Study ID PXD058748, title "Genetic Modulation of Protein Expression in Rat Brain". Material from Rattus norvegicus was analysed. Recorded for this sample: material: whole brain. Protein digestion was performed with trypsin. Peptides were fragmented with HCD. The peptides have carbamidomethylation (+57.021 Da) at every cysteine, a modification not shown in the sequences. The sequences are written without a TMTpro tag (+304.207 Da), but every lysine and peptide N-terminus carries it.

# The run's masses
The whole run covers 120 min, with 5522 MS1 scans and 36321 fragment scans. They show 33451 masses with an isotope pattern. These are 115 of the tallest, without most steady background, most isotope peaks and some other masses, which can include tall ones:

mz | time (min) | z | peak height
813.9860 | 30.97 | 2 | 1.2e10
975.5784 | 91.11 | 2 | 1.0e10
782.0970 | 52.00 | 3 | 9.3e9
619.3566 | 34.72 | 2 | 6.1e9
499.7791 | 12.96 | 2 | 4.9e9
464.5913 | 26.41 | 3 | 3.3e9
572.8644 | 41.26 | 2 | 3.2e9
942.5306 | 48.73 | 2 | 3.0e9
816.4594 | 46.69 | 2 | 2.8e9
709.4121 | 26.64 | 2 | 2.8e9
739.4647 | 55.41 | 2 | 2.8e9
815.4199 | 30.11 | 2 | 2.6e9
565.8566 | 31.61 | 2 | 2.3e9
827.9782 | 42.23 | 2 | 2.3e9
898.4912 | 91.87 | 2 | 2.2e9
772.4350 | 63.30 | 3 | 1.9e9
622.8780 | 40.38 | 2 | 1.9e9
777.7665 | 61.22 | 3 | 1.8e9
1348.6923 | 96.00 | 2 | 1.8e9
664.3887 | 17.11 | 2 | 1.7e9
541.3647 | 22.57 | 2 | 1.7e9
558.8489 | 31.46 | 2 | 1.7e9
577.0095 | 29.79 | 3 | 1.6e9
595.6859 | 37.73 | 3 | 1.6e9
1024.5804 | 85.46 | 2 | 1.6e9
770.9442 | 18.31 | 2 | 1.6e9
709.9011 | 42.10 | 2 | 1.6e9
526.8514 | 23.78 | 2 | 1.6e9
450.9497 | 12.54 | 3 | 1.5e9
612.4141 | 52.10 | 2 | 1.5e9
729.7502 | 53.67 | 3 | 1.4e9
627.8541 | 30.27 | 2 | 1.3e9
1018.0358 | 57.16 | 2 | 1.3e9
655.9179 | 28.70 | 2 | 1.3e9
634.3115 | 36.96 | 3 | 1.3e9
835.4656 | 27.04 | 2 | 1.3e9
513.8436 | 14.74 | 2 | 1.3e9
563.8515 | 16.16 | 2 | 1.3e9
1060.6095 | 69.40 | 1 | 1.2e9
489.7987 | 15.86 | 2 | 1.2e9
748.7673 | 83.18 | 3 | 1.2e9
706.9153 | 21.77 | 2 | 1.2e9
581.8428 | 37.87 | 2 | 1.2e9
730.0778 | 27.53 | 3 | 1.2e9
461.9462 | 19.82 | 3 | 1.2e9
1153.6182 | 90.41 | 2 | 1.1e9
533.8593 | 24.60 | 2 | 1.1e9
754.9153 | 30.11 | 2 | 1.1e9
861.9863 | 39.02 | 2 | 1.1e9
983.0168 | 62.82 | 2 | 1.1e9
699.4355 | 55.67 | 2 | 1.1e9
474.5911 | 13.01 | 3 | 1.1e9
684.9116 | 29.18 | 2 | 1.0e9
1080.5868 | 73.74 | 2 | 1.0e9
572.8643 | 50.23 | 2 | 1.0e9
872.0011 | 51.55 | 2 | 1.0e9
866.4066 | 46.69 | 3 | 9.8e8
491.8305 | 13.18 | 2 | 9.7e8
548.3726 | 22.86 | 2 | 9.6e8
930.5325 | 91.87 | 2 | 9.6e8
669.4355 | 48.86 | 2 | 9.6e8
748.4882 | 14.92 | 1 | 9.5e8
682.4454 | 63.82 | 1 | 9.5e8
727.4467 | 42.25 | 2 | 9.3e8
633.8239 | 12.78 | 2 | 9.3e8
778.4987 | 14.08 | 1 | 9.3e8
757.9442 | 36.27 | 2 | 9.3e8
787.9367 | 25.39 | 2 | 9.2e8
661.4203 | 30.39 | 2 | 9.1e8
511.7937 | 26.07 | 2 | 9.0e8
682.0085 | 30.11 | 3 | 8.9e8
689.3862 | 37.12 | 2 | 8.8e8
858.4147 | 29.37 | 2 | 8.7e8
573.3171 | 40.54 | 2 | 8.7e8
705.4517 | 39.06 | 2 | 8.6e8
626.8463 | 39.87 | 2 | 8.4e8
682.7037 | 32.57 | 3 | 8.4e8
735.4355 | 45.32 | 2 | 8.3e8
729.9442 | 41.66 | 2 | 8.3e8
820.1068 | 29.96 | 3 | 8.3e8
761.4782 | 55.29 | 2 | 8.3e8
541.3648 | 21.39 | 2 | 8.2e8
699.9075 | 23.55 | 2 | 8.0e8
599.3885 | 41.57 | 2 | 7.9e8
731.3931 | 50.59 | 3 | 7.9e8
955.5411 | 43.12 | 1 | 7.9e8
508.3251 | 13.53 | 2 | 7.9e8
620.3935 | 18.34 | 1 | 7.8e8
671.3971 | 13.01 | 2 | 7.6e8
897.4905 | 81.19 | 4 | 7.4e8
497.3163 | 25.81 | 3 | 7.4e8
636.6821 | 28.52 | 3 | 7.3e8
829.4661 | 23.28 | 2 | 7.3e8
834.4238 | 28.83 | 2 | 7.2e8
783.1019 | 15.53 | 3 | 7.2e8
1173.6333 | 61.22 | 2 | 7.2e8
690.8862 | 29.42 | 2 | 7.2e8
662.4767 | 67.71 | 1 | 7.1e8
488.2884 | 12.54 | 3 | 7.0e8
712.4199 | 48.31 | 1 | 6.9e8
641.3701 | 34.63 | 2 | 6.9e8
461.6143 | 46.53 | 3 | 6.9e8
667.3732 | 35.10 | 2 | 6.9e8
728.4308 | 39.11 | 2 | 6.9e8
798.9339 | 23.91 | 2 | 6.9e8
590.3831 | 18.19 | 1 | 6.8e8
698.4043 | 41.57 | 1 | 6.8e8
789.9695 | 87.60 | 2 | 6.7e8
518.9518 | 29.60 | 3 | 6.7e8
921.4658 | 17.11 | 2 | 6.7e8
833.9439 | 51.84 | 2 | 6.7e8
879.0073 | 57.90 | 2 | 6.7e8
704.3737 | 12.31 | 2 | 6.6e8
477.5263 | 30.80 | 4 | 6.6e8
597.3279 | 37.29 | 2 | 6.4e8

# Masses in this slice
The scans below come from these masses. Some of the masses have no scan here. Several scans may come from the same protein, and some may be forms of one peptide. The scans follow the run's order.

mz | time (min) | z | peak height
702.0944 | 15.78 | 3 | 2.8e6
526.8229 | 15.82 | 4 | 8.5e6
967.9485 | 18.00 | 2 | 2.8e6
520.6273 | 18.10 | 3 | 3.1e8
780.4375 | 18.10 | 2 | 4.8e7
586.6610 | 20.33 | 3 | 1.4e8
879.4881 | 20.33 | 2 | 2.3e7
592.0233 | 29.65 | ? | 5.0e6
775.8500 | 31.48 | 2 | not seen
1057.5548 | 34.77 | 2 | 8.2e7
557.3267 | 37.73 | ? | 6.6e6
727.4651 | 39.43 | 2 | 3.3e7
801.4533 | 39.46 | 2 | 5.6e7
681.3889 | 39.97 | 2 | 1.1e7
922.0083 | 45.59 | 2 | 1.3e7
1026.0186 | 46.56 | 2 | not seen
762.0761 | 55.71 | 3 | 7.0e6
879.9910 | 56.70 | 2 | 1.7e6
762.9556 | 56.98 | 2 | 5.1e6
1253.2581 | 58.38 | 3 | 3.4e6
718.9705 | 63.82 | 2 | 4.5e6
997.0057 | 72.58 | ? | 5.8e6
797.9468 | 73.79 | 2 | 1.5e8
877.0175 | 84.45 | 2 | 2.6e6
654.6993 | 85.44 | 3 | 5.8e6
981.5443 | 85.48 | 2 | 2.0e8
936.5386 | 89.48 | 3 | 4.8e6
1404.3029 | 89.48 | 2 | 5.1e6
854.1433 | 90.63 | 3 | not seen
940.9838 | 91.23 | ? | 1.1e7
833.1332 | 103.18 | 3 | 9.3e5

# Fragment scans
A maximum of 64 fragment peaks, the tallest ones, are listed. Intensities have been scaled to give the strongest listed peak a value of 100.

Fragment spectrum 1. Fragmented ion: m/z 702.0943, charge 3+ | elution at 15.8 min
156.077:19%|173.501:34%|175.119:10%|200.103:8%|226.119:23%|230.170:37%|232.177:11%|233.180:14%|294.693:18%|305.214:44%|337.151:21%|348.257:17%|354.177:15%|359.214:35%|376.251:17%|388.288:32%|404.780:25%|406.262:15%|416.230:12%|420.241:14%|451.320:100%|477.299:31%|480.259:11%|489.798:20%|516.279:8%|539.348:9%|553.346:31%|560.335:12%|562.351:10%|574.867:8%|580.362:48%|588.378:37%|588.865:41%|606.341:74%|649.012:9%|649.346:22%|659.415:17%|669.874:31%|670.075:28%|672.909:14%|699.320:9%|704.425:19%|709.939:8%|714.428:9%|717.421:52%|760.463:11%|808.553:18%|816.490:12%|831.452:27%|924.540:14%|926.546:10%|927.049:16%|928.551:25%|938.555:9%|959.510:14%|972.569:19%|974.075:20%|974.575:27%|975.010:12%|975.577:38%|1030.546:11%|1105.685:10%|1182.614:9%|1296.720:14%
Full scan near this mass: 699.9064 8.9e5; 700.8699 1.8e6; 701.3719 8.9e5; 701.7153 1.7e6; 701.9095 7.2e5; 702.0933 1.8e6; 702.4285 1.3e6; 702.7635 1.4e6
Peak labels:
y2^2+	294.69
cleaved tag	305.21
a1	348.26
b1	376.25
b2^2+	404.78
y1	451.32
b5^2+	553.35
y2	588.38
b6^2+	588.87
y3	659.42
b8^2+	672.91
b9-H2O^2+	714.43
y4	760.46
b2	808.55
y6	928.55
b5	1105.69
y10	1296.72
Candidate: AKPAEAPATAHK
Certainty: secure, 99%
From: Dihydrolipoyllysine-residue succinyltransferase component of 2-oxoglutarate dehydrogenase complex, mitochondrial (Dlst, A0ABK0M337)

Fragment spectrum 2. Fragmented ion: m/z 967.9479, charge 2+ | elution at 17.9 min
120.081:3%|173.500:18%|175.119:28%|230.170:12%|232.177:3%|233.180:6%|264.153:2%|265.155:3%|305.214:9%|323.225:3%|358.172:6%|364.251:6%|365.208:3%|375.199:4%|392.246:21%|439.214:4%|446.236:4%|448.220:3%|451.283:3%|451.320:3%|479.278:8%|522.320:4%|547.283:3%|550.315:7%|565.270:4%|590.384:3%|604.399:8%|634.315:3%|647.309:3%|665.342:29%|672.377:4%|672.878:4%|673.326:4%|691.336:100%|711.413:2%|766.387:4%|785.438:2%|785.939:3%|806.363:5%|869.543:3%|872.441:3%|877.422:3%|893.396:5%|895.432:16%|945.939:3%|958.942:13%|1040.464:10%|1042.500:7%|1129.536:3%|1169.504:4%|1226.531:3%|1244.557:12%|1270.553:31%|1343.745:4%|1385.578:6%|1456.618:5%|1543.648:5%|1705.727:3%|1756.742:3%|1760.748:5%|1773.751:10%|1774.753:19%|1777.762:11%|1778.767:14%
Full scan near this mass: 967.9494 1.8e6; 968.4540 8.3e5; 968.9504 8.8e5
Peak labels:
Imm-F	120.08
y1	175.12
cleaved tag	305.21
y3-NH3	358.17
a1	364.25
y3	375.20
b1	392.25
y4	446.24
a2	451.28
b2	479.28
a3	522.32
y5	547.28
b3	550.32
y6	634.32
b4	665.34
y7-H2O	673.33
y7	691.34
b5	766.39
y8	806.36
b6-H2O	877.42
y9	893.40
b6	895.43
precursor-H2O^2+	958.94
y10	1040.46
b7	1042.50
b8	1129.54
y11	1169.50
b9	1244.56
y12	1270.55
y13	1385.58
y14	1456.62
y15	1543.65
Candidate: SSADTEFSDGSTAAER
Certainty: secure, 99%
From: 3'-5' RNA helicase YTHDC2 (Ythdc2, A0A8I5ZKH1)

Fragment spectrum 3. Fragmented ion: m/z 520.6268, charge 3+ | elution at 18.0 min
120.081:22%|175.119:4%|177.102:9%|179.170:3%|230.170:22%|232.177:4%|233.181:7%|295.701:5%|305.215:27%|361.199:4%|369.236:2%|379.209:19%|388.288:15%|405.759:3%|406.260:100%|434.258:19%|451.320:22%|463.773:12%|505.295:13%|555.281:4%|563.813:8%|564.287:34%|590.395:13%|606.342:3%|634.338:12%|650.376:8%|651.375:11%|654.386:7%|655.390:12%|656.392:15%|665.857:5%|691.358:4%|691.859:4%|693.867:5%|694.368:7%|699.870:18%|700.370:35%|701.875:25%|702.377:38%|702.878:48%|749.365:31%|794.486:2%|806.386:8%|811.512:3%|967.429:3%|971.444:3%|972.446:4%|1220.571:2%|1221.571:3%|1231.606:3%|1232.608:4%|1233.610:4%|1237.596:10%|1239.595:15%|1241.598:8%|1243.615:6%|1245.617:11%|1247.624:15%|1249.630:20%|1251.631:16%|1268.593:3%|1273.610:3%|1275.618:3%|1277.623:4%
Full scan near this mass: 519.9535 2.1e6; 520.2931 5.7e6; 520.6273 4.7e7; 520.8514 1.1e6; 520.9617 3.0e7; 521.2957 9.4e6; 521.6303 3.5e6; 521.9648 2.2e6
Peak labels:
Imm-F	120.08
y2-NH3^2+	295.70
cleaved tag	305.22
internal GFR	361.20
y3-NH3^2+	369.24
y4^2+	406.26
b1	434.26
y1	451.32
y5^2+	463.77
b2	505.30
b7^2+	555.28
y7^2+	563.81
y2-NH3	590.40
a3	606.34
b3	634.34
b4	749.37
y4-NH3	794.49
b5	806.39
y4	811.51
Candidate: EAEDGFRK
Certainty: secure, 99%
From: Protein kinase C and casein kinase substrate in neurons protein 1 (Pacsin1, Q9Z0W5) (or a close relative)

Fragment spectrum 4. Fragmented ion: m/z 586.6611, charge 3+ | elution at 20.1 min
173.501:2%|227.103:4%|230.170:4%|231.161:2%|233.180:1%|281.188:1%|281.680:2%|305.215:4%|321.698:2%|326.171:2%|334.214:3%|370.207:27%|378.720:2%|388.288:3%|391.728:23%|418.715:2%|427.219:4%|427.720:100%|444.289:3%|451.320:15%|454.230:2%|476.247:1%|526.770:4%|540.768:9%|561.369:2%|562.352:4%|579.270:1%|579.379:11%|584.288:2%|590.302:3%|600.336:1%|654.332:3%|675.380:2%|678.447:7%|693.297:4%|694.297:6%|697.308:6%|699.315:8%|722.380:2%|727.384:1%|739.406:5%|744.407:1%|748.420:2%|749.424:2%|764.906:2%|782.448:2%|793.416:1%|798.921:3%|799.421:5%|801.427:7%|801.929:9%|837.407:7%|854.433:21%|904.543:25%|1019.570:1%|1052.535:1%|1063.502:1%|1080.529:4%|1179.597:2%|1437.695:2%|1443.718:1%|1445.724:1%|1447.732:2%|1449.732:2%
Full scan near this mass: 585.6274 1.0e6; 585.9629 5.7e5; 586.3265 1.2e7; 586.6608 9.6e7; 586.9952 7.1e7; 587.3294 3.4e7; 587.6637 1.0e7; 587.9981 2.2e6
Peak labels:
internal PE	227.10
b1^2+	231.16
y2-NH3^2+	281.68
cleaved tag	305.22
internal PEV	326.17
b3^2+	370.21
b4-H2O^2+	418.72
b4^2+	427.72
y1	451.32
internal PEVQ	454.23
b5^2+	476.25
b6^2+	540.77
y2-H2O	561.37
y2-NH3	562.35
y2	579.38
b7^2+	590.30
b8^2+	654.33
y3	678.45
b3-NH3	722.38
b3	739.41
b4-NH3	837.41
b4	854.43
y5	904.54
y6	1019.57
a6	1052.54
b6-NH3	1063.50
b6	1080.53
b7	1179.60
Candidate: RYDDPEVQK
Certainty: secure, 99%
From: Stress-70 protein, mitochondrial (Hspa9, P48721)

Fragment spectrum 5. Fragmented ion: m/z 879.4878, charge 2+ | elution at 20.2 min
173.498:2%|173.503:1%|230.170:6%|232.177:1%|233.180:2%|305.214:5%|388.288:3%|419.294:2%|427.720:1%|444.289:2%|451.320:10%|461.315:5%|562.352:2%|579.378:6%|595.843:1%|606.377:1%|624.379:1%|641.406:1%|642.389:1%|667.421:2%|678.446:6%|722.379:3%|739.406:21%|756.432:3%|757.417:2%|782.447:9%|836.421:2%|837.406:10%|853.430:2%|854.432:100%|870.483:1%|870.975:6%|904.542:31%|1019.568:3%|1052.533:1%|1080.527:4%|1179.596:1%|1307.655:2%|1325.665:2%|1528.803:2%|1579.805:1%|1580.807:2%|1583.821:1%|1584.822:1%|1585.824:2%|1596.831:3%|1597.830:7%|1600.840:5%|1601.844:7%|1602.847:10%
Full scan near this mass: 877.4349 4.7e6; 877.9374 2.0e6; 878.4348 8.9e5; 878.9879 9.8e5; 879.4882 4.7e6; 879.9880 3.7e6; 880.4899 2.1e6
The same neutral mass as scan 4, at another charge and at about the same time. Recurring here: scan 4's b4^2+, b6, b7, y1, y2, y3, y5 and y6.
Peak labels:
cleaved tag	305.21
b4^2+	427.72
y1	451.32
b1	461.32
y2-NH3	562.35
y2	579.38
b2	624.38
y3	678.45
b3-NH3	722.38
b3	739.41
b4-H2O	836.42
b4-NH3	837.41
b4	854.43
precursor-H2O^2+	870.48
precursor-NH3^2+	870.98
y5	904.54
y6	1019.57
a6	1052.53
b6	1080.53
b7	1179.60
b8	1307.66
Candidate: RYDDPEVQK
Certainty: secure, 99%
From: Stress-70 protein, mitochondrial (Hspa9, P48721)

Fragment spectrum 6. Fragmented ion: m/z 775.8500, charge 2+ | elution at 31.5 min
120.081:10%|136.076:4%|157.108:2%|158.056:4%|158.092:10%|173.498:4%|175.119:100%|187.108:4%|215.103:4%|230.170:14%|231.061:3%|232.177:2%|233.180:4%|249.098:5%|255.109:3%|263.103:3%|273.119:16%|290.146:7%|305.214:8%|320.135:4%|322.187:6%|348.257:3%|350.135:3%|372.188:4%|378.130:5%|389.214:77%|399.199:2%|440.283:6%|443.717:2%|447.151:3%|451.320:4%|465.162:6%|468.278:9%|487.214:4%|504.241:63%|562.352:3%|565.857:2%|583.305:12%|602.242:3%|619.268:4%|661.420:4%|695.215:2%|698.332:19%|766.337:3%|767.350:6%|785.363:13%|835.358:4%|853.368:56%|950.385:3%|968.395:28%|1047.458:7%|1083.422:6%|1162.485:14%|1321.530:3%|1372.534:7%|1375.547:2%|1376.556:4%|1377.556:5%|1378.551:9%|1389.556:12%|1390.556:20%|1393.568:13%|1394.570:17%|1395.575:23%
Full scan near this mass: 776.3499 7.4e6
Peak labels:
Imm-F	120.08
Imm-Y	136.08
y1-H2O	157.11
y1-NH3	158.09
y1	175.12
internal DV-CO	187.11
internal DV	215.10
internal DD	231.06
internal FD	263.10
y2-NH3	273.12
y2	290.15
cleaved tag	305.21
internal DSF	350.14
y3-NH3	372.19
internal FDD	378.13
y3	389.21
a1	440.28
internal DDSF	465.16
b1	468.28
y4-NH3	487.21
y4	504.24
b2	583.31
y5-NH3	602.24
y5	619.27
b3	698.33
y6	766.34
b4	785.36
y7-H2O	835.36
y7	853.37
y8-H2O	950.39
y8	968.40
b6	1047.46
y9	1083.42
b7	1162.49
Candidate: YDDSFDDVDR
Certainty: secure, 99%
From: Mitogen-activated protein kinase 12 (Mapk12, Q63538)

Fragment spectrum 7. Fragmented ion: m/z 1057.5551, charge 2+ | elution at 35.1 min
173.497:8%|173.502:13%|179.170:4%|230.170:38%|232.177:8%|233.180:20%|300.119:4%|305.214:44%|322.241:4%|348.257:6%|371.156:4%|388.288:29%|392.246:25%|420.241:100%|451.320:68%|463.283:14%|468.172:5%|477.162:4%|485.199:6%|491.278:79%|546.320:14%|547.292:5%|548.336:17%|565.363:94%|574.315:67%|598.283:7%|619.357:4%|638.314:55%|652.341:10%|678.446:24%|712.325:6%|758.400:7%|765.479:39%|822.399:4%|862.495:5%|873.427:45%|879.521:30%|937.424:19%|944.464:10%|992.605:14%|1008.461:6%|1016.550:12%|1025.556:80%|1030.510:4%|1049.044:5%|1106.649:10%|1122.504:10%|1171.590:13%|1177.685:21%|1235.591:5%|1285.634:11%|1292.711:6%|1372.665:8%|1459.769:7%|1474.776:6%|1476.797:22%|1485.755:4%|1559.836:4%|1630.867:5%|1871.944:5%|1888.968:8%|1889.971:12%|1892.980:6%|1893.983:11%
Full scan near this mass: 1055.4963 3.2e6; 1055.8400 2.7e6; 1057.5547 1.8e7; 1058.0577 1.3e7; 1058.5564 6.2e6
Peak labels:
internal PSD	300.12
cleaved tag	305.21
internal PSDA	371.16
a1	392.25
b1	420.24
y1	451.32
a2	463.28
internal PSDAN	485.20
b2	491.28
y2-NH3	548.34
y2	565.36
b3-CH4SO	574.32
internal PSDANL	598.28
b3	638.31
y3	678.45
b5-CH4SO	758.40
y4	765.48
b5	822.40
y5-NH3	862.50
b6-CH4SO	873.43
y5	879.52
b6	937.42
b7-CH4SO	944.46
y6	992.61
b7	1008.46
precursor-CH4SO^2+	1025.56
precursor-NH3^2+	1049.04
y7	1106.65
b8	1122.50
b9-CH4SO	1171.59
y8	1177.69
b9	1235.59
b10-CH4SO	1285.63
y9	1292.71
b11-CH4SO	1372.67
y11-NH3	1459.77
y11	1476.80
b12-CH4SO	1485.76
y12-CH4SO	1559.84
y13-CH4SO	1630.87
Candidate: DAM(ox)PSDANLNSINK
Certainty: secure, 99%
From: Protein phosphatase 3 catalytic subunit alpha (Ppp3ca, P63329)

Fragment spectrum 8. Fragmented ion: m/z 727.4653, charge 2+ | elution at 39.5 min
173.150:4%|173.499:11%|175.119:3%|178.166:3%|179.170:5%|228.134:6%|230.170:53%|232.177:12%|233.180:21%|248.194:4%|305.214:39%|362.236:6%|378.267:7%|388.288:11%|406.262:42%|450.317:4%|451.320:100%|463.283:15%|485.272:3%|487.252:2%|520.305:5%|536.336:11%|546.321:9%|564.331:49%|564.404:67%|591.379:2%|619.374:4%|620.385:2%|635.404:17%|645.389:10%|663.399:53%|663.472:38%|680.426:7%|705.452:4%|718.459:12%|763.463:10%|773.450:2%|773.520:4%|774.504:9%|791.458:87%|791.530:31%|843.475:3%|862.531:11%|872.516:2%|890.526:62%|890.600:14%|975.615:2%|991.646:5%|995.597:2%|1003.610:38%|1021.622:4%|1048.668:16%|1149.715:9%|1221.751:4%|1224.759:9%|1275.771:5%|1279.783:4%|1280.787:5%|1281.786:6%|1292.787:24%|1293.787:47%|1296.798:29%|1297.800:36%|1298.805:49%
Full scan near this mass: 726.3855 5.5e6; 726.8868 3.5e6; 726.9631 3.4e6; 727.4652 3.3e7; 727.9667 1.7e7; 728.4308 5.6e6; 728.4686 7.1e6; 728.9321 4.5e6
Peak labels:
internal VQ	228.13
cleaved tag	305.21
a1	378.27
b1	406.26
y1	451.32
b2	463.28
a3	536.34
b3-H2O	546.32
b3	564.33
y2	564.40
a4	635.40
b4-H2O	645.39
b4	663.40
y3	663.47
precursor-H2O^2+	718.46
a5	763.46
b5-H2O	773.45
y4-H2O	773.52
y4-NH3	774.50
b5	791.46
y4	791.53
a6	862.53
b6-H2O	872.52
b6	890.53
y5	890.60
a7	975.62
y6	991.65
b7	1003.61
y7	1048.67
Candidate: TGTVQVLK
Certainty: secure, 99%
From: Microtubule-actin cross-linking factor 1 (Macf1, D3ZHV2)

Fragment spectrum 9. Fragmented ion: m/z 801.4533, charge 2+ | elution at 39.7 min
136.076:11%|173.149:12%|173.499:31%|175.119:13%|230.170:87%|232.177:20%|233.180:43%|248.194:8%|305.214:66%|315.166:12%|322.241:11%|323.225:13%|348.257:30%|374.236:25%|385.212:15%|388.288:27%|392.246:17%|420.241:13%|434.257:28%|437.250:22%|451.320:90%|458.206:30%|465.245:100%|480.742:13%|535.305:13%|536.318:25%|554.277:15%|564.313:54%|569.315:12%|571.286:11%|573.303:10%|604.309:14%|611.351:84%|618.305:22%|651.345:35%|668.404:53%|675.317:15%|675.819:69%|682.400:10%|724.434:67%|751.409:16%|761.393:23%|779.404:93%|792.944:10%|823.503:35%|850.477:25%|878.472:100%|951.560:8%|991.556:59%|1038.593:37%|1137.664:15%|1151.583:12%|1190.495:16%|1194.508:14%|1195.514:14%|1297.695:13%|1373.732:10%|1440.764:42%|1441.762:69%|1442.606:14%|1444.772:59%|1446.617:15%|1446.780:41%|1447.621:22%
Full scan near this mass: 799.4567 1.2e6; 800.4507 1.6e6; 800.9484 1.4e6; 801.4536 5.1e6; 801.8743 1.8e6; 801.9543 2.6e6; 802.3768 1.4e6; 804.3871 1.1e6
Peak labels:
cleaved tag	305.21
internal VSQ	315.17
a1	437.25
y1	451.32
b1	465.25
a2	536.32
b2	564.31
y2	611.35
b3	651.35
y3	724.43
a4	751.41
b4-H2O	761.39
b4	779.40
precursor-NH3^2+	792.94
y4	823.50
a5	850.48
b5	878.47
y5	951.56
b6	991.56
y6	1038.59
y7	1137.66
b7	1151.58
Candidate: CVSQVICK
Certainty: secure, 99%
From: Complement component receptor 1-like protein (Cr1l, Q63135)

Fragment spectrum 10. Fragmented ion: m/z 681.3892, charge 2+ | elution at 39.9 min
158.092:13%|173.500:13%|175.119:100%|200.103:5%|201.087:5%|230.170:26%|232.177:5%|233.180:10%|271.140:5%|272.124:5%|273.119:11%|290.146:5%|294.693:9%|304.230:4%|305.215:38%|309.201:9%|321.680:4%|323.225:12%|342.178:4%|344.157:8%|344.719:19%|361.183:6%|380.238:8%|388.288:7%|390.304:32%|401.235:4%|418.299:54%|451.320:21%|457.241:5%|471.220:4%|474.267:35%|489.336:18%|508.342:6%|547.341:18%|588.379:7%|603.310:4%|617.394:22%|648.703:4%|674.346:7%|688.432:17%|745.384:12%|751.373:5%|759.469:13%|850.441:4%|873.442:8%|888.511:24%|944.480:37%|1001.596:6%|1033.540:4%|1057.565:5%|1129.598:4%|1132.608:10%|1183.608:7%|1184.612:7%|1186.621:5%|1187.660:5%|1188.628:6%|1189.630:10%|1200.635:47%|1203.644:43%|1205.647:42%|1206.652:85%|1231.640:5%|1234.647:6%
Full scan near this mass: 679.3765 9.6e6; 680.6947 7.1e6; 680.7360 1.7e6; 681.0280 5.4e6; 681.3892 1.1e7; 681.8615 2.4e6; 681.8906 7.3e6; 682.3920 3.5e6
Peak labels:
y1-NH3	158.09
y1	175.12
internal AQ	200.10
internal AE	201.09
internal AQA	271.14
internal AAE	272.12
y2-NH3	273.12
y2	290.15
cleaved tag	305.22
internal AQAA	342.18
y3-NH3	344.16
y3	361.18
a1	390.30
b1	418.30
y4-NH3	457.24
y4	474.27
b2	489.34
y5	603.31
b3	617.39
y6	674.35
b4	688.43
y7	745.38
b5	759.47
y8	873.44
b6	888.51
y9	944.48
b7	1001.60
b9	1187.66
Candidate: IAQAAELADR
Certainty: secure, 99%
From: Microtubule-actin cross-linking factor 1 (Macf1, D3ZHV2)

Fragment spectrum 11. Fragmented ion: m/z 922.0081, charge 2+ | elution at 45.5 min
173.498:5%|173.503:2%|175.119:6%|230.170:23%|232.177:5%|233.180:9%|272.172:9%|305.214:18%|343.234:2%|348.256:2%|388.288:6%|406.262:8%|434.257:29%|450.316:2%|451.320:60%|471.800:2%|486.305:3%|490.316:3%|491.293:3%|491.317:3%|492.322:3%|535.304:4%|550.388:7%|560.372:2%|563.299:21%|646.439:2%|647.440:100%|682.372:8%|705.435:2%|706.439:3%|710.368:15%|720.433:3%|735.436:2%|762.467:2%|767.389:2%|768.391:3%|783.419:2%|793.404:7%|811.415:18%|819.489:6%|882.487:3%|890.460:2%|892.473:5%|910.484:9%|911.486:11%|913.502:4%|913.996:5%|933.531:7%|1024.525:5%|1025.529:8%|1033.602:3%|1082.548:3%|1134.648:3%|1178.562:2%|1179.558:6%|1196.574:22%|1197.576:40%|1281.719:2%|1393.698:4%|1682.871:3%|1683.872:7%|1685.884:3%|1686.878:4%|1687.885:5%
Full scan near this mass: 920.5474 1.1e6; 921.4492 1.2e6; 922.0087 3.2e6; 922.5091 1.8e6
Peak labels:
cleaved tag	305.21
a1	406.26
b1	434.26
y1	451.32
a2	535.30
y2	550.39
b2	563.30
y3	647.44
a3	682.37
b3	710.37
y4	762.47
a4	783.42
b4-H2O	793.40
b4	811.42
y5	819.49
a5	882.49
b5-H2O	892.47
b5	910.48
precursor-NH3^2+	913.50
precursor-NH3^2+ isotope	914.00
y6	933.53
b6	1024.53
b8-H2O	1178.56
b8-NH3	1179.56
b8	1196.57
Candidate: EEFTVNGDPVK
Certainty: secure, 99%
From: Glutamate receptor ionotropic, NMDA 1 (Grin1, P35439)

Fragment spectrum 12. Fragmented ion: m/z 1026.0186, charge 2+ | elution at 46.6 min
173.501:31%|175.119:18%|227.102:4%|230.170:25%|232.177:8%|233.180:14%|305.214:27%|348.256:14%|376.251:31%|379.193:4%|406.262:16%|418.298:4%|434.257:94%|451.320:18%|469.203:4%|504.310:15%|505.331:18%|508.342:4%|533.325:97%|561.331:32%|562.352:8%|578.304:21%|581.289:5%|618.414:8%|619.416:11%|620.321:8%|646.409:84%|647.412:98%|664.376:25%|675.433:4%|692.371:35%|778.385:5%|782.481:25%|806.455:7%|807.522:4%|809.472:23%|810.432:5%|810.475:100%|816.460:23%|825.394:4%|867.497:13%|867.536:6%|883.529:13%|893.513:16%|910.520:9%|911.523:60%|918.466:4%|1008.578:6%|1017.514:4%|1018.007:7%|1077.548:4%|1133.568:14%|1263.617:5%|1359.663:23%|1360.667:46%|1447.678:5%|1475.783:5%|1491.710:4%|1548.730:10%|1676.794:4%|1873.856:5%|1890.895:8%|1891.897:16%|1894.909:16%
Peak labels:
y1	175.12
cleaved tag	305.21
a1	348.26
b1	376.25
b2	504.31
b3	561.33
y5	578.30
a4	664.38
b4	692.37
y7	778.39
b6	918.47
precursor-NH3^2+	1017.51
precursor-NH3^2+ isotope	1018.01
y12	1133.57
y14	1359.66
Candidate: AQGMPEGGGALAEGFQAR
Certainty: probable, 90%
From: Mitofusin-1 (Mfn1, Q8R4Z9)

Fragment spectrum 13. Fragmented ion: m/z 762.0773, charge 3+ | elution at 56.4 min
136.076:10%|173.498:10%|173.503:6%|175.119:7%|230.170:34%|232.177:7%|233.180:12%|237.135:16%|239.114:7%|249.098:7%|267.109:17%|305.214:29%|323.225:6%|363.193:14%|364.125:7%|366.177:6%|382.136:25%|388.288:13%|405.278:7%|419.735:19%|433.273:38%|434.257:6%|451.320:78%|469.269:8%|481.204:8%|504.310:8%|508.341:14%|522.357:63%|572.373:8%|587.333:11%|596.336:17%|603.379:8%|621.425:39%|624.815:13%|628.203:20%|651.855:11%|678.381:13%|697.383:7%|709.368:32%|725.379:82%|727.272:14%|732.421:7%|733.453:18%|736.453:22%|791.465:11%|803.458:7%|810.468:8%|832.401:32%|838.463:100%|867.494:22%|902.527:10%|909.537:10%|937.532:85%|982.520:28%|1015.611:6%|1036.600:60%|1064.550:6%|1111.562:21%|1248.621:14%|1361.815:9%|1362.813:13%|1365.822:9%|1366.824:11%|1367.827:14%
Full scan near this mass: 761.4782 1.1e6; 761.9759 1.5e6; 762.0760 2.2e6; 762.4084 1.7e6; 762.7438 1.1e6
Peak labels:
Imm-Y	136.08
internal VH	237.14
internal HE-CO	239.11
internal HE-H2O	249.10
internal HE	267.11
cleaved tag	305.21
internal HED-H2O	364.13
internal VHE	366.18
internal HED	382.14
a1	405.28
b1	433.27
y1	451.32
internal VHED	481.20
y2	522.36
b7^2+	587.33
b2	596.34
y3	621.43
y8^2+	624.82
b8^2+	651.86
a3	697.38
b9^2+	709.37
b3	725.38
y4	736.45
a4	810.47
b11^2+	832.40
b4	838.46
y5	867.49
a5	909.54
b5	937.53
y6	982.52
b6	1036.60
y7	1111.56
y8	1248.62
Candidate: QYELVVHEDMDVAK
Certainty: secure, 99%
From: NADPH--cytochrome P450 reductase (Por, P00388)

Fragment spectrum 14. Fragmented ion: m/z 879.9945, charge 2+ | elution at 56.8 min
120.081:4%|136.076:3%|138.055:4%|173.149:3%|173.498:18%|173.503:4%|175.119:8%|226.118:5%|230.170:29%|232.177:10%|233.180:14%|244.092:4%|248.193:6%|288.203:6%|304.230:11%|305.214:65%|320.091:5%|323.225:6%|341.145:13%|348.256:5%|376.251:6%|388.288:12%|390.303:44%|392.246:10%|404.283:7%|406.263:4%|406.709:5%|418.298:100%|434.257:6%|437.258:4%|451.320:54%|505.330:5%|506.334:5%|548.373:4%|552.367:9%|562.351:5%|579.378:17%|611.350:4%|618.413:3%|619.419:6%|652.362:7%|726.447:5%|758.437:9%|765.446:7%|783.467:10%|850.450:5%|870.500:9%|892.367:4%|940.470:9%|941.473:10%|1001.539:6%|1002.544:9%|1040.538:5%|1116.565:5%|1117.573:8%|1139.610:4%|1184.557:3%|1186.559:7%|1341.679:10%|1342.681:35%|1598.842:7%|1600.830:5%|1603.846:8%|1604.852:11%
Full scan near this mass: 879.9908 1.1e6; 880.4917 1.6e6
Peak labels:
Imm-F	120.08
cleaved tag	305.21
internal PQD	341.15
a1	390.30
b1	418.30
y1	451.32
y2-NH3	562.35
y2	579.38
y3	726.45
b4	758.44
y4	783.47
y5	870.50
y6	1001.54
y7	1116.57
y9	1341.68
Candidate: LPQDMSGFQK
Certainty: probable, 90%
From: Complement component receptor 1-like protein (Cr1l, Q63135)

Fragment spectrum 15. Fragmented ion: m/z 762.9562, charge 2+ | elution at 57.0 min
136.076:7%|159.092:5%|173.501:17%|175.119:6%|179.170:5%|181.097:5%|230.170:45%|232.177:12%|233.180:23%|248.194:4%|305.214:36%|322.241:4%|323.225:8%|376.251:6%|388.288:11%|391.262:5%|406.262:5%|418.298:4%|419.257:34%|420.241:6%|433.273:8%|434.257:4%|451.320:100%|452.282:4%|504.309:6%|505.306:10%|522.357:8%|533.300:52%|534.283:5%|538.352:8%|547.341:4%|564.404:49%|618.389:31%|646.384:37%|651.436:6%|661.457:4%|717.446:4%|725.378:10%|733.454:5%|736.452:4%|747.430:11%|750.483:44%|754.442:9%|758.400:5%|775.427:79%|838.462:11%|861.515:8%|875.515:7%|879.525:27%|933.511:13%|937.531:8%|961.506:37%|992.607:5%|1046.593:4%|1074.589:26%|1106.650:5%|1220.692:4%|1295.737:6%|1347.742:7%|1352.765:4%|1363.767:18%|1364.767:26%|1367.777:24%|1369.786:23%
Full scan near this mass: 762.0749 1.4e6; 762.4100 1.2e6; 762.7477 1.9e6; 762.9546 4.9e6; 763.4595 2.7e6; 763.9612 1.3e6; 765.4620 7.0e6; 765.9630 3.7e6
Peak labels:
Imm-W	159.09
cleaved tag	305.21
a1	391.26
b1	419.26
y1	451.32
a2	505.31
b2	533.30
y2	564.40
a3	618.39
b3	646.38
y3-NH3	733.45
a4	747.43
y3	750.48
precursor-NH3^2+	754.44
b4-NH3	758.40
b4	775.43
y4-H2O	861.52
y4	879.53
a5	933.51
b5	961.51
y5	992.61
a6	1046.59
b6	1074.59
y6	1106.65
Candidate: NNIEWLK
Certainty: secure, 99%
From: Glutamyl aminopeptidase (Enpep, P50123)
Looks chimeric with: QYELVVHEDMDVAK (3+, m/z 762.08): y2 522.36, b3 725.38, y4 736.45, b4 838.46, b5 937.53

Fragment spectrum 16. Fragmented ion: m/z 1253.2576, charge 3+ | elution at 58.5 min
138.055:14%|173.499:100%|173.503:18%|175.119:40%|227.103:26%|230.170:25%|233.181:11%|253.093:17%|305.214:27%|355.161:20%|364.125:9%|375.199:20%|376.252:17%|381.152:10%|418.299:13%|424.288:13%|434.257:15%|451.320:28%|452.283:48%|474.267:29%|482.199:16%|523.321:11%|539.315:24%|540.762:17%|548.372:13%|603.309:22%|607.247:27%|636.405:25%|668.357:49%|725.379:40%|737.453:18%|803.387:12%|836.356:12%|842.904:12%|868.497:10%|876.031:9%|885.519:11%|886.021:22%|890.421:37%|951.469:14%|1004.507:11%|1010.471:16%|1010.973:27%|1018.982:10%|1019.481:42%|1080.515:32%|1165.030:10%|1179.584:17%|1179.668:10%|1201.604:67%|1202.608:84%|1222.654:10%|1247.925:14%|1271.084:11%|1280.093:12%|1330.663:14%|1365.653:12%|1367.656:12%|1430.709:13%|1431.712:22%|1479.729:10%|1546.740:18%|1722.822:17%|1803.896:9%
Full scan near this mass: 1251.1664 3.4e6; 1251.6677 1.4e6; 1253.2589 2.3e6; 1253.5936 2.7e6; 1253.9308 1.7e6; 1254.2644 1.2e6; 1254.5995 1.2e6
Peak labels:
y1	175.12
cleaved tag	305.21
internal PEQ	355.16
y3	375.20
internal QHD	381.15
a1	424.29
b1	452.28
y4	474.27
internal QHDT	482.20
b2	539.32
y5	603.31
internal PEQHD	607.25
b3	668.36
b4	725.38
y7	803.39
y8	890.42
b6	951.47
y18-NH3^2+	1010.47
y18-NH3^2+ isotope	1010.97
y18^2+	1018.98
b7	1080.52
b8	1179.58
y11	1201.60
y11 isotope	1202.61
b10	1365.65
y13	1430.71
y13 isotope	1431.71
Candidate: FSEGPEEVGELQDPEQHDTQPTLSAEEVAER
Certainty: secure, 99%
From: HECT-type E3 ubiquitin transferase (Hecw1, A6K9C4)

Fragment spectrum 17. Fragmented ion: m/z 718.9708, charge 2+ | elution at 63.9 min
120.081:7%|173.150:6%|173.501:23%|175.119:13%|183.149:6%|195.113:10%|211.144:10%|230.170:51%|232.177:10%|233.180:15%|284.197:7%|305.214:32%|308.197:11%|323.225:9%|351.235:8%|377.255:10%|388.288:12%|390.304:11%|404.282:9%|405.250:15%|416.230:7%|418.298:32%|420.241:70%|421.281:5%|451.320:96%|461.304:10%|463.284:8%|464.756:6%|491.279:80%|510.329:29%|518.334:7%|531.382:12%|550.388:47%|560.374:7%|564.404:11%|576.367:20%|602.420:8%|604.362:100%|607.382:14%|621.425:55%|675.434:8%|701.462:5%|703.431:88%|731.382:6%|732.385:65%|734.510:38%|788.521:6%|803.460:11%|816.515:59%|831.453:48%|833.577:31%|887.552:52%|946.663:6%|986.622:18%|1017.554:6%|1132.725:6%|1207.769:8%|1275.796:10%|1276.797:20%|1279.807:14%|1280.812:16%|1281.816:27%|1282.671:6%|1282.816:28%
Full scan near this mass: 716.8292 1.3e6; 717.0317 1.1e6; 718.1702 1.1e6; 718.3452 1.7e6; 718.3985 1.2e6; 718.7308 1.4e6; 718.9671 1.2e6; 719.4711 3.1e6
Peak labels:
internal AIV	284.20
cleaved tag	305.21
b1	420.24
y1	451.32
a2	463.28
b2	491.28
y2	550.39
a3	576.37
b3	604.36
y3	621.43
a4	675.43
b4	703.43
y4	734.51
a5	788.52
b5	816.52
y5	833.58
b6	887.55
y6	946.66
b7	986.62
Candidate: DAIVLAVK
Certainty: secure, 99%
From: von Willebrand factor A domain containing 5B2 (Vwa5b2, D4A7U5)

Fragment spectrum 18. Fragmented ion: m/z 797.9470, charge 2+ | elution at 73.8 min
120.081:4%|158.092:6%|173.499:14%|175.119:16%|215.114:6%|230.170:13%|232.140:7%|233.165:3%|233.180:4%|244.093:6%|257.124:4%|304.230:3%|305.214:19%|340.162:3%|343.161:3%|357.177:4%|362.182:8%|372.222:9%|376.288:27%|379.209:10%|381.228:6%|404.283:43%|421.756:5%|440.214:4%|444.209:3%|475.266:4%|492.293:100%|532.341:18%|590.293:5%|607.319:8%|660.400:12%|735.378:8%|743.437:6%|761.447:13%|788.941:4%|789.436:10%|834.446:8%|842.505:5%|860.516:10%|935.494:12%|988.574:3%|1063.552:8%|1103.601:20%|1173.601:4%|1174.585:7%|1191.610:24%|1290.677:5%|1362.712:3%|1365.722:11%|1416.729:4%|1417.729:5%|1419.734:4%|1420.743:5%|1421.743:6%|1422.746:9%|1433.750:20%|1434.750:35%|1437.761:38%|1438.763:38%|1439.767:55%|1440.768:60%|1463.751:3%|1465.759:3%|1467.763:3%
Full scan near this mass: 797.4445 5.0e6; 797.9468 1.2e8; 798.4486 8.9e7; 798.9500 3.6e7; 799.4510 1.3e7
Peak labels:
Imm-F	120.08
y1-NH3	158.09
y1	175.12
y2-NH3	215.11
y2	232.14
internal QD	244.09
internal QQ	257.12
cleaved tag	305.21
internal VQD	343.16
internal QDL	357.18
y3-NH3	362.18
a1	376.29
y3	379.21
b1	404.28
internal TVQD	444.21
y4-NH3	475.27
y4	492.29
b2	532.34
y5-NH3	590.29
y5	607.32
b3	660.40
y6	735.38
b4-H2O	743.44
b4	761.45
precursor-H2O^2+	788.94
precursor-NH3^2+	789.44
y7	834.45
b5-H2O	842.51
b5	860.52
y8	935.49
b6	988.57
y9	1063.55
b7	1103.60
y10-H2O	1173.60
y10-NH3	1174.59
y10	1191.61
Candidate: VQQTVQDLFGR
Certainty: secure, 99%
From: Stress-70 protein, mitochondrial (Hspa9, P48721)

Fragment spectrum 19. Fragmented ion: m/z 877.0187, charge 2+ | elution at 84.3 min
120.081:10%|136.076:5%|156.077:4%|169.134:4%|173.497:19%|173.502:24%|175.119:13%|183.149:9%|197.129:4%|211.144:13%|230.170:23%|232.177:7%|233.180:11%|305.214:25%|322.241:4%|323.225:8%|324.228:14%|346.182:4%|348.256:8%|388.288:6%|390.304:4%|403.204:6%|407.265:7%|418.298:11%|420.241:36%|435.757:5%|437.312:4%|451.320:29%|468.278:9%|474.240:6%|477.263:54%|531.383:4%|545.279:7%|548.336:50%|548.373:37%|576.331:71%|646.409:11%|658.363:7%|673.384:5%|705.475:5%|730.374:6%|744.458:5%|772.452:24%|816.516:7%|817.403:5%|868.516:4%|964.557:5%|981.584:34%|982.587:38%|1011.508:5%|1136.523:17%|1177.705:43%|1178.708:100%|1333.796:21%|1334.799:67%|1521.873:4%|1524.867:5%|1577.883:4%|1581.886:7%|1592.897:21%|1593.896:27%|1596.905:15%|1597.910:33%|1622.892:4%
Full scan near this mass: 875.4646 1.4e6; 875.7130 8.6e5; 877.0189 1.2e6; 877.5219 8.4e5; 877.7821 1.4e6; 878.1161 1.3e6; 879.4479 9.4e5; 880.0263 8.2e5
Peak labels:
y1	175.12
cleaved tag	305.21
internal PLI	324.23
y4	346.18
y5	403.20
internal PVPL	407.27
b1	420.24
internal PLII	437.31
y6	474.24
b2	477.26
y7	545.28
a3	548.34
b3	576.33
y8	658.36
b4	673.38
a5	744.46
b5	772.45
y11-NH3	964.56
y11	981.58
b7	982.59
y13	1177.71
y15	1333.80
Candidate: DGVPVPLIIAAGGGGR
Certainty: secure, 99%
From: Tyrosine-protein kinase receptor (Alk, F1LRZ0)

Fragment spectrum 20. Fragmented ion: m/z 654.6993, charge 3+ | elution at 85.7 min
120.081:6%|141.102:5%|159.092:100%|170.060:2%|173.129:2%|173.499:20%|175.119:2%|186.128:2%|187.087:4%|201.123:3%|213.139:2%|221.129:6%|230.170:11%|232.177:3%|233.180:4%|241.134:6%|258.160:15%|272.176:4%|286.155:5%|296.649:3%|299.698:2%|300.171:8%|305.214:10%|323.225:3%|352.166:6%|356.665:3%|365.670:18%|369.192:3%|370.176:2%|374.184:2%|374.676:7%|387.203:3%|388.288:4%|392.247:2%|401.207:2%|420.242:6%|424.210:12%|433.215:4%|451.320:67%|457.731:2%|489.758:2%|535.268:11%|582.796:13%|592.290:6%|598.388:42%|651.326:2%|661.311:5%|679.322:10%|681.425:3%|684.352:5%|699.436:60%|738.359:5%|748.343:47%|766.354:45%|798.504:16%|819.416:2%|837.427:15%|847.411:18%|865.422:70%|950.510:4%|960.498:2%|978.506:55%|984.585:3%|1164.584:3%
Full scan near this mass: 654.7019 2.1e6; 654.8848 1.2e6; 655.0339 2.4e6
Peak labels:
Imm-F	120.08
Imm-W	159.09
internal VT-CO	173.13
internal VT	201.12
internal WV-CO	258.16
internal IW-CO	272.18
internal WV	286.16
y2^2+	299.70
internal IW	300.17
cleaved tag	305.21
internal WVT-H2O	369.19
internal WVT	387.20
a1	392.25
b1	420.24
y1	451.32
b2	535.27
b3	592.29
y2	598.39
a4	651.33
b4-H2O	661.31
b4	679.32
y3-H2O	681.43
y3	699.44
a5	738.36
b5-H2O	748.34
b5	766.35
y4	798.50
a6	837.43
b6-H2O	847.41
b6	865.42
a7	950.51
b7-H2O	960.50
b7	978.51
y5	984.59
b8	1164.58
Candidate: DDGSSVIWVTFK
Certainty: secure, 99%
From: Coactosin-like protein (Cotl1, B0BNA5)

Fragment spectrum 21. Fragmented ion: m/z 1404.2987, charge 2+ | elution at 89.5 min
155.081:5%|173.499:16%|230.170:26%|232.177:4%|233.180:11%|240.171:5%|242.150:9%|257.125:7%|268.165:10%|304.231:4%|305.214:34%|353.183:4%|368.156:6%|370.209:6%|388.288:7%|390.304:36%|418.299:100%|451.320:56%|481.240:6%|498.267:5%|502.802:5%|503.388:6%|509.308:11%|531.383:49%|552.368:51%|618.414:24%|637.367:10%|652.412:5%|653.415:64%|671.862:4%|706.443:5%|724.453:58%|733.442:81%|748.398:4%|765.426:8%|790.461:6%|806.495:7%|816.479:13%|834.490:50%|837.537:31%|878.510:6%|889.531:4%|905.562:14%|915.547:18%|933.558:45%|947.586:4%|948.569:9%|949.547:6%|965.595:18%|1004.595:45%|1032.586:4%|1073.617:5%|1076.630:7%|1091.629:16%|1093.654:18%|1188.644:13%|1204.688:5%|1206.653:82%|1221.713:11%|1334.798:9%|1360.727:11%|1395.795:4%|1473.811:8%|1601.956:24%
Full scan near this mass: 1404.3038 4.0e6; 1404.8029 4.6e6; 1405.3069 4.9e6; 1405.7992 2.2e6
Peak labels:
internal PG	155.08
internal LQ	242.15
internal QQ	257.13
internal PGI	268.17
cleaved tag	305.21
internal LQQ	370.21
a1	390.30
b1	418.30
y1	451.32
internal LQQQ	498.27
a2	503.39
internal PGILQ	509.31
b2	531.38
y2	552.37
b3	618.41
internal PGILQQ	637.37
y3	653.42
y4-H2O	706.44
y4	724.45
b4	733.44
a5	806.50
b5-H2O	816.48
b5	834.49
y5	837.54
a6	905.56
b6-H2O	915.55
b6	933.56
y6-H2O	947.59
y6-NH3	948.57
y6	965.60
b7	1004.60
b8-H2O	1073.62
y7-NH3	1076.63
b8	1091.63
y7	1093.65
b9-H2O	1188.64
y8-NH3	1204.69
b9	1206.65
y8	1221.71
y9	1334.80
b11	1360.73
precursor-NH3^2+	1395.80
b12	1473.81
y12	1601.96
Candidate: LLSDTVASDPGILQQQLATTK
Certainty: secure, 99%
From: Microtubule-actin cross-linking factor 1 (Macf1, D3ZHV2)

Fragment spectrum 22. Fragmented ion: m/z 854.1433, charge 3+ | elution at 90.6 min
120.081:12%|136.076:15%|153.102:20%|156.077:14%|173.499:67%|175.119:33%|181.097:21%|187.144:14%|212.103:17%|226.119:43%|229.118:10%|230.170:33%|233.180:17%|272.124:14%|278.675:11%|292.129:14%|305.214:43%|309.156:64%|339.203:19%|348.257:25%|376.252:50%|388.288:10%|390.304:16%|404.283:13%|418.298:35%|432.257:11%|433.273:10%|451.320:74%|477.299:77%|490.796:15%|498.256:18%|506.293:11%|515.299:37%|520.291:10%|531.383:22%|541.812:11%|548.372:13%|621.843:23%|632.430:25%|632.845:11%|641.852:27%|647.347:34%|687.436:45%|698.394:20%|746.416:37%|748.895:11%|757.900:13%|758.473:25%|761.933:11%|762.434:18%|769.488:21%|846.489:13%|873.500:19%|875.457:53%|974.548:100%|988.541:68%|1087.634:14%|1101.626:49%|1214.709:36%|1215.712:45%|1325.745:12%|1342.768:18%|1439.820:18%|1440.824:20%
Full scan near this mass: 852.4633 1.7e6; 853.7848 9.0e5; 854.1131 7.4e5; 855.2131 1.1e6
Peak labels:
y1	175.12
cleaved tag	305.21
internal PQL	339.20
a1	348.26
b1	376.25
y4	432.26
b2	477.30
y6	647.35
b4	687.44
y7	746.42
b5	758.47
y14-H2O^2+	761.93
y14-H2O^2+ isotope	762.43
b6	873.50
y8	875.46
y9	988.54
y10	1101.63
y11	1214.71
y11 isotope	1215.71
y12-NH3	1325.75
y12	1342.77
y13	1439.82
y13 isotope	1440.82
Candidate: ATPLADM(ox)TPQLLLEVSQGLSR
Certainty: probable, 90%
From: Talin rod domain-containing protein 1 (Tlnrd1, F7FGC8)

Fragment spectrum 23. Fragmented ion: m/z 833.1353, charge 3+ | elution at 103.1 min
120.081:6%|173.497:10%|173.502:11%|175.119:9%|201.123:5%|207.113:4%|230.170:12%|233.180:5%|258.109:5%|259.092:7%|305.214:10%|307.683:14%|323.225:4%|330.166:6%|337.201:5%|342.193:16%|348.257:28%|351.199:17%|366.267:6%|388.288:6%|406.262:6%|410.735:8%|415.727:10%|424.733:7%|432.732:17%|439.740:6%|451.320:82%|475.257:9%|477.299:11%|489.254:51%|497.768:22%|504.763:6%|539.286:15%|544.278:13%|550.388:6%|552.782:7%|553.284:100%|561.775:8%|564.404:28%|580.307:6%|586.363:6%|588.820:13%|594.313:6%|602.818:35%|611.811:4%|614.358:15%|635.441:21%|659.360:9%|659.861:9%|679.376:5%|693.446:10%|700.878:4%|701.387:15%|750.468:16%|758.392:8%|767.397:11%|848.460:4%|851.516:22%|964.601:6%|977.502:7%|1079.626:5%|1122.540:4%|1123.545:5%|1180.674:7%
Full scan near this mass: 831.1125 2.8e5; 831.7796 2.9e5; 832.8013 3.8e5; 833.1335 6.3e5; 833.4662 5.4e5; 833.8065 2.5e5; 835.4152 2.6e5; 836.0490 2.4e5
Peak labels:
Imm-F	120.08
internal EQ	258.11
cleaved tag	305.21
b3^2+	307.68
internal LTD	330.17
b4-H2O^2+	342.19
b4^2+	351.20
b1	406.26
b5-H2O^2+	415.73
b5^2+	424.73
y1	451.32
b2	477.30
b6^2+	489.25
b7-H2O^2+	544.28
b7^2+	553.28
y2	564.40
a3	586.36
b8^2+	602.82
b3	614.36
y3	635.44
b9^2+	659.36
b9^2+ isotope	659.86
b10-H2O^2+	700.88
b4	701.39
y4	750.47
b11-H2O^2+	758.39
b11^2+	767.40
b5	848.46
y5	851.52
y6	964.60
b6	977.50
y7	1079.63
y8	1180.67
Candidate: TAHSFEQVLTDITDAIK
Certainty: secure, 99%
From: Serine/threonine-protein kinase DCLK1 (Dclk1, A0A8I5ZWQ8)

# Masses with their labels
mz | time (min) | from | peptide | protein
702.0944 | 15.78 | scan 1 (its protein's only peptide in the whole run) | AKPAEAPATAHK | Dlst (rests on one peptide)
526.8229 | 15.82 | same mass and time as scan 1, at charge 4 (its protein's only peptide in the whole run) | AKPAEAPATAHK | Dlst (rests on one peptide)
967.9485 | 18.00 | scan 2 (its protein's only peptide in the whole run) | SSADTEFSDGSTAAER | Ythdc2 (rests on one peptide)
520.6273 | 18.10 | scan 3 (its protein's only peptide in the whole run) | EAEDGFRK | Pacsin1 (or a close relative) (rests on one peptide)
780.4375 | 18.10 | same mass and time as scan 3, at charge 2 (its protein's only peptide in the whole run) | EAEDGFRK | Pacsin1 (or a close relative) (rests on one peptide)
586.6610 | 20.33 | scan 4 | RYDDPEVQK | Hspa9
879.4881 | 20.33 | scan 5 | RYDDPEVQK | Hspa9
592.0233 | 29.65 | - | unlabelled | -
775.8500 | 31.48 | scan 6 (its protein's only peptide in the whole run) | YDDSFDDVDR | Mapk12 (rests on one peptide)
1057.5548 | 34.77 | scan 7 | DAM(ox)PSDANLNSINK | Ppp3ca
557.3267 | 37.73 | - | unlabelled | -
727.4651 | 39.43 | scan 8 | TGTVQVLK | Macf1
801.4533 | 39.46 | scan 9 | CVSQVICK | Cr1l
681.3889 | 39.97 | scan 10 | IAQAAELADR | Macf1
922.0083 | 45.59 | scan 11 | EEFTVNGDPVK | Grin1
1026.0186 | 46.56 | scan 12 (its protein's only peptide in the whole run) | AQGMPEGGGALAEGFQAR | Mfn1 (rests on one peptide)
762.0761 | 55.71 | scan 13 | QYELVVHEDMDVAK | Por
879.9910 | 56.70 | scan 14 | LPQDMSGFQK | Cr1l
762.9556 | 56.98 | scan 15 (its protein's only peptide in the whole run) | NNIEWLK | Enpep (rests on one peptide)
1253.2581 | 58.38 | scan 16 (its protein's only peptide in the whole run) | FSEGPEEVGELQDPEQHDTQPTLSAEEVAER | Hecw1 (rests on one peptide)
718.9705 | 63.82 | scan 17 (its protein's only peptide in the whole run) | DAIVLAVK | Vwa5b2 (rests on one peptide)
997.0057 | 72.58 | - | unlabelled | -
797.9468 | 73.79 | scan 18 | VQQTVQDLFGR | Hspa9
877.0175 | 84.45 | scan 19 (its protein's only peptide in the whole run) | DGVPVPLIIAAGGGGR | Alk (rests on one peptide)
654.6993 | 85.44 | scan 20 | DDGSSVIWVTFK | Cotl1
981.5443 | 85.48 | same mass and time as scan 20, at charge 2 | DDGSSVIWVTFK | Cotl1
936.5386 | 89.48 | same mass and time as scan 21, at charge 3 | LLSDTVASDPGILQQQLATTK | Macf1
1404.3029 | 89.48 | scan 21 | LLSDTVASDPGILQQQLATTK | Macf1
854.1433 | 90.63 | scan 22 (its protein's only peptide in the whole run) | ATPLADM(ox)TPQLLLEVSQGLSR | Tlnrd1 (rests on one peptide)
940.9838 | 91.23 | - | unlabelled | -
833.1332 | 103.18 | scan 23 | TAHSFEQVLTDITDAIK | Dclk1

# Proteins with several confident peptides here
- Scans 4, 5 and 18: 2 peptides of Stress-70 protein, mitochondrial (Hspa9, P48721). These scans cover residues 127-135 and 395-405 of its 679 residues.
- Scans 8, 10 and 21: 3 peptides of Microtubule-actin cross-linking factor 1 (Macf1, D3ZHV2). These scans cover residues 1958-1978, 3344-3353 and 4757-4764 of its 5430 residues.
- Scans 9 and 14: 2 peptides of Complement component receptor 1-like protein (Cr1l, Q63135). These scans cover residues 359-368 and 413-420 of its 559 residues.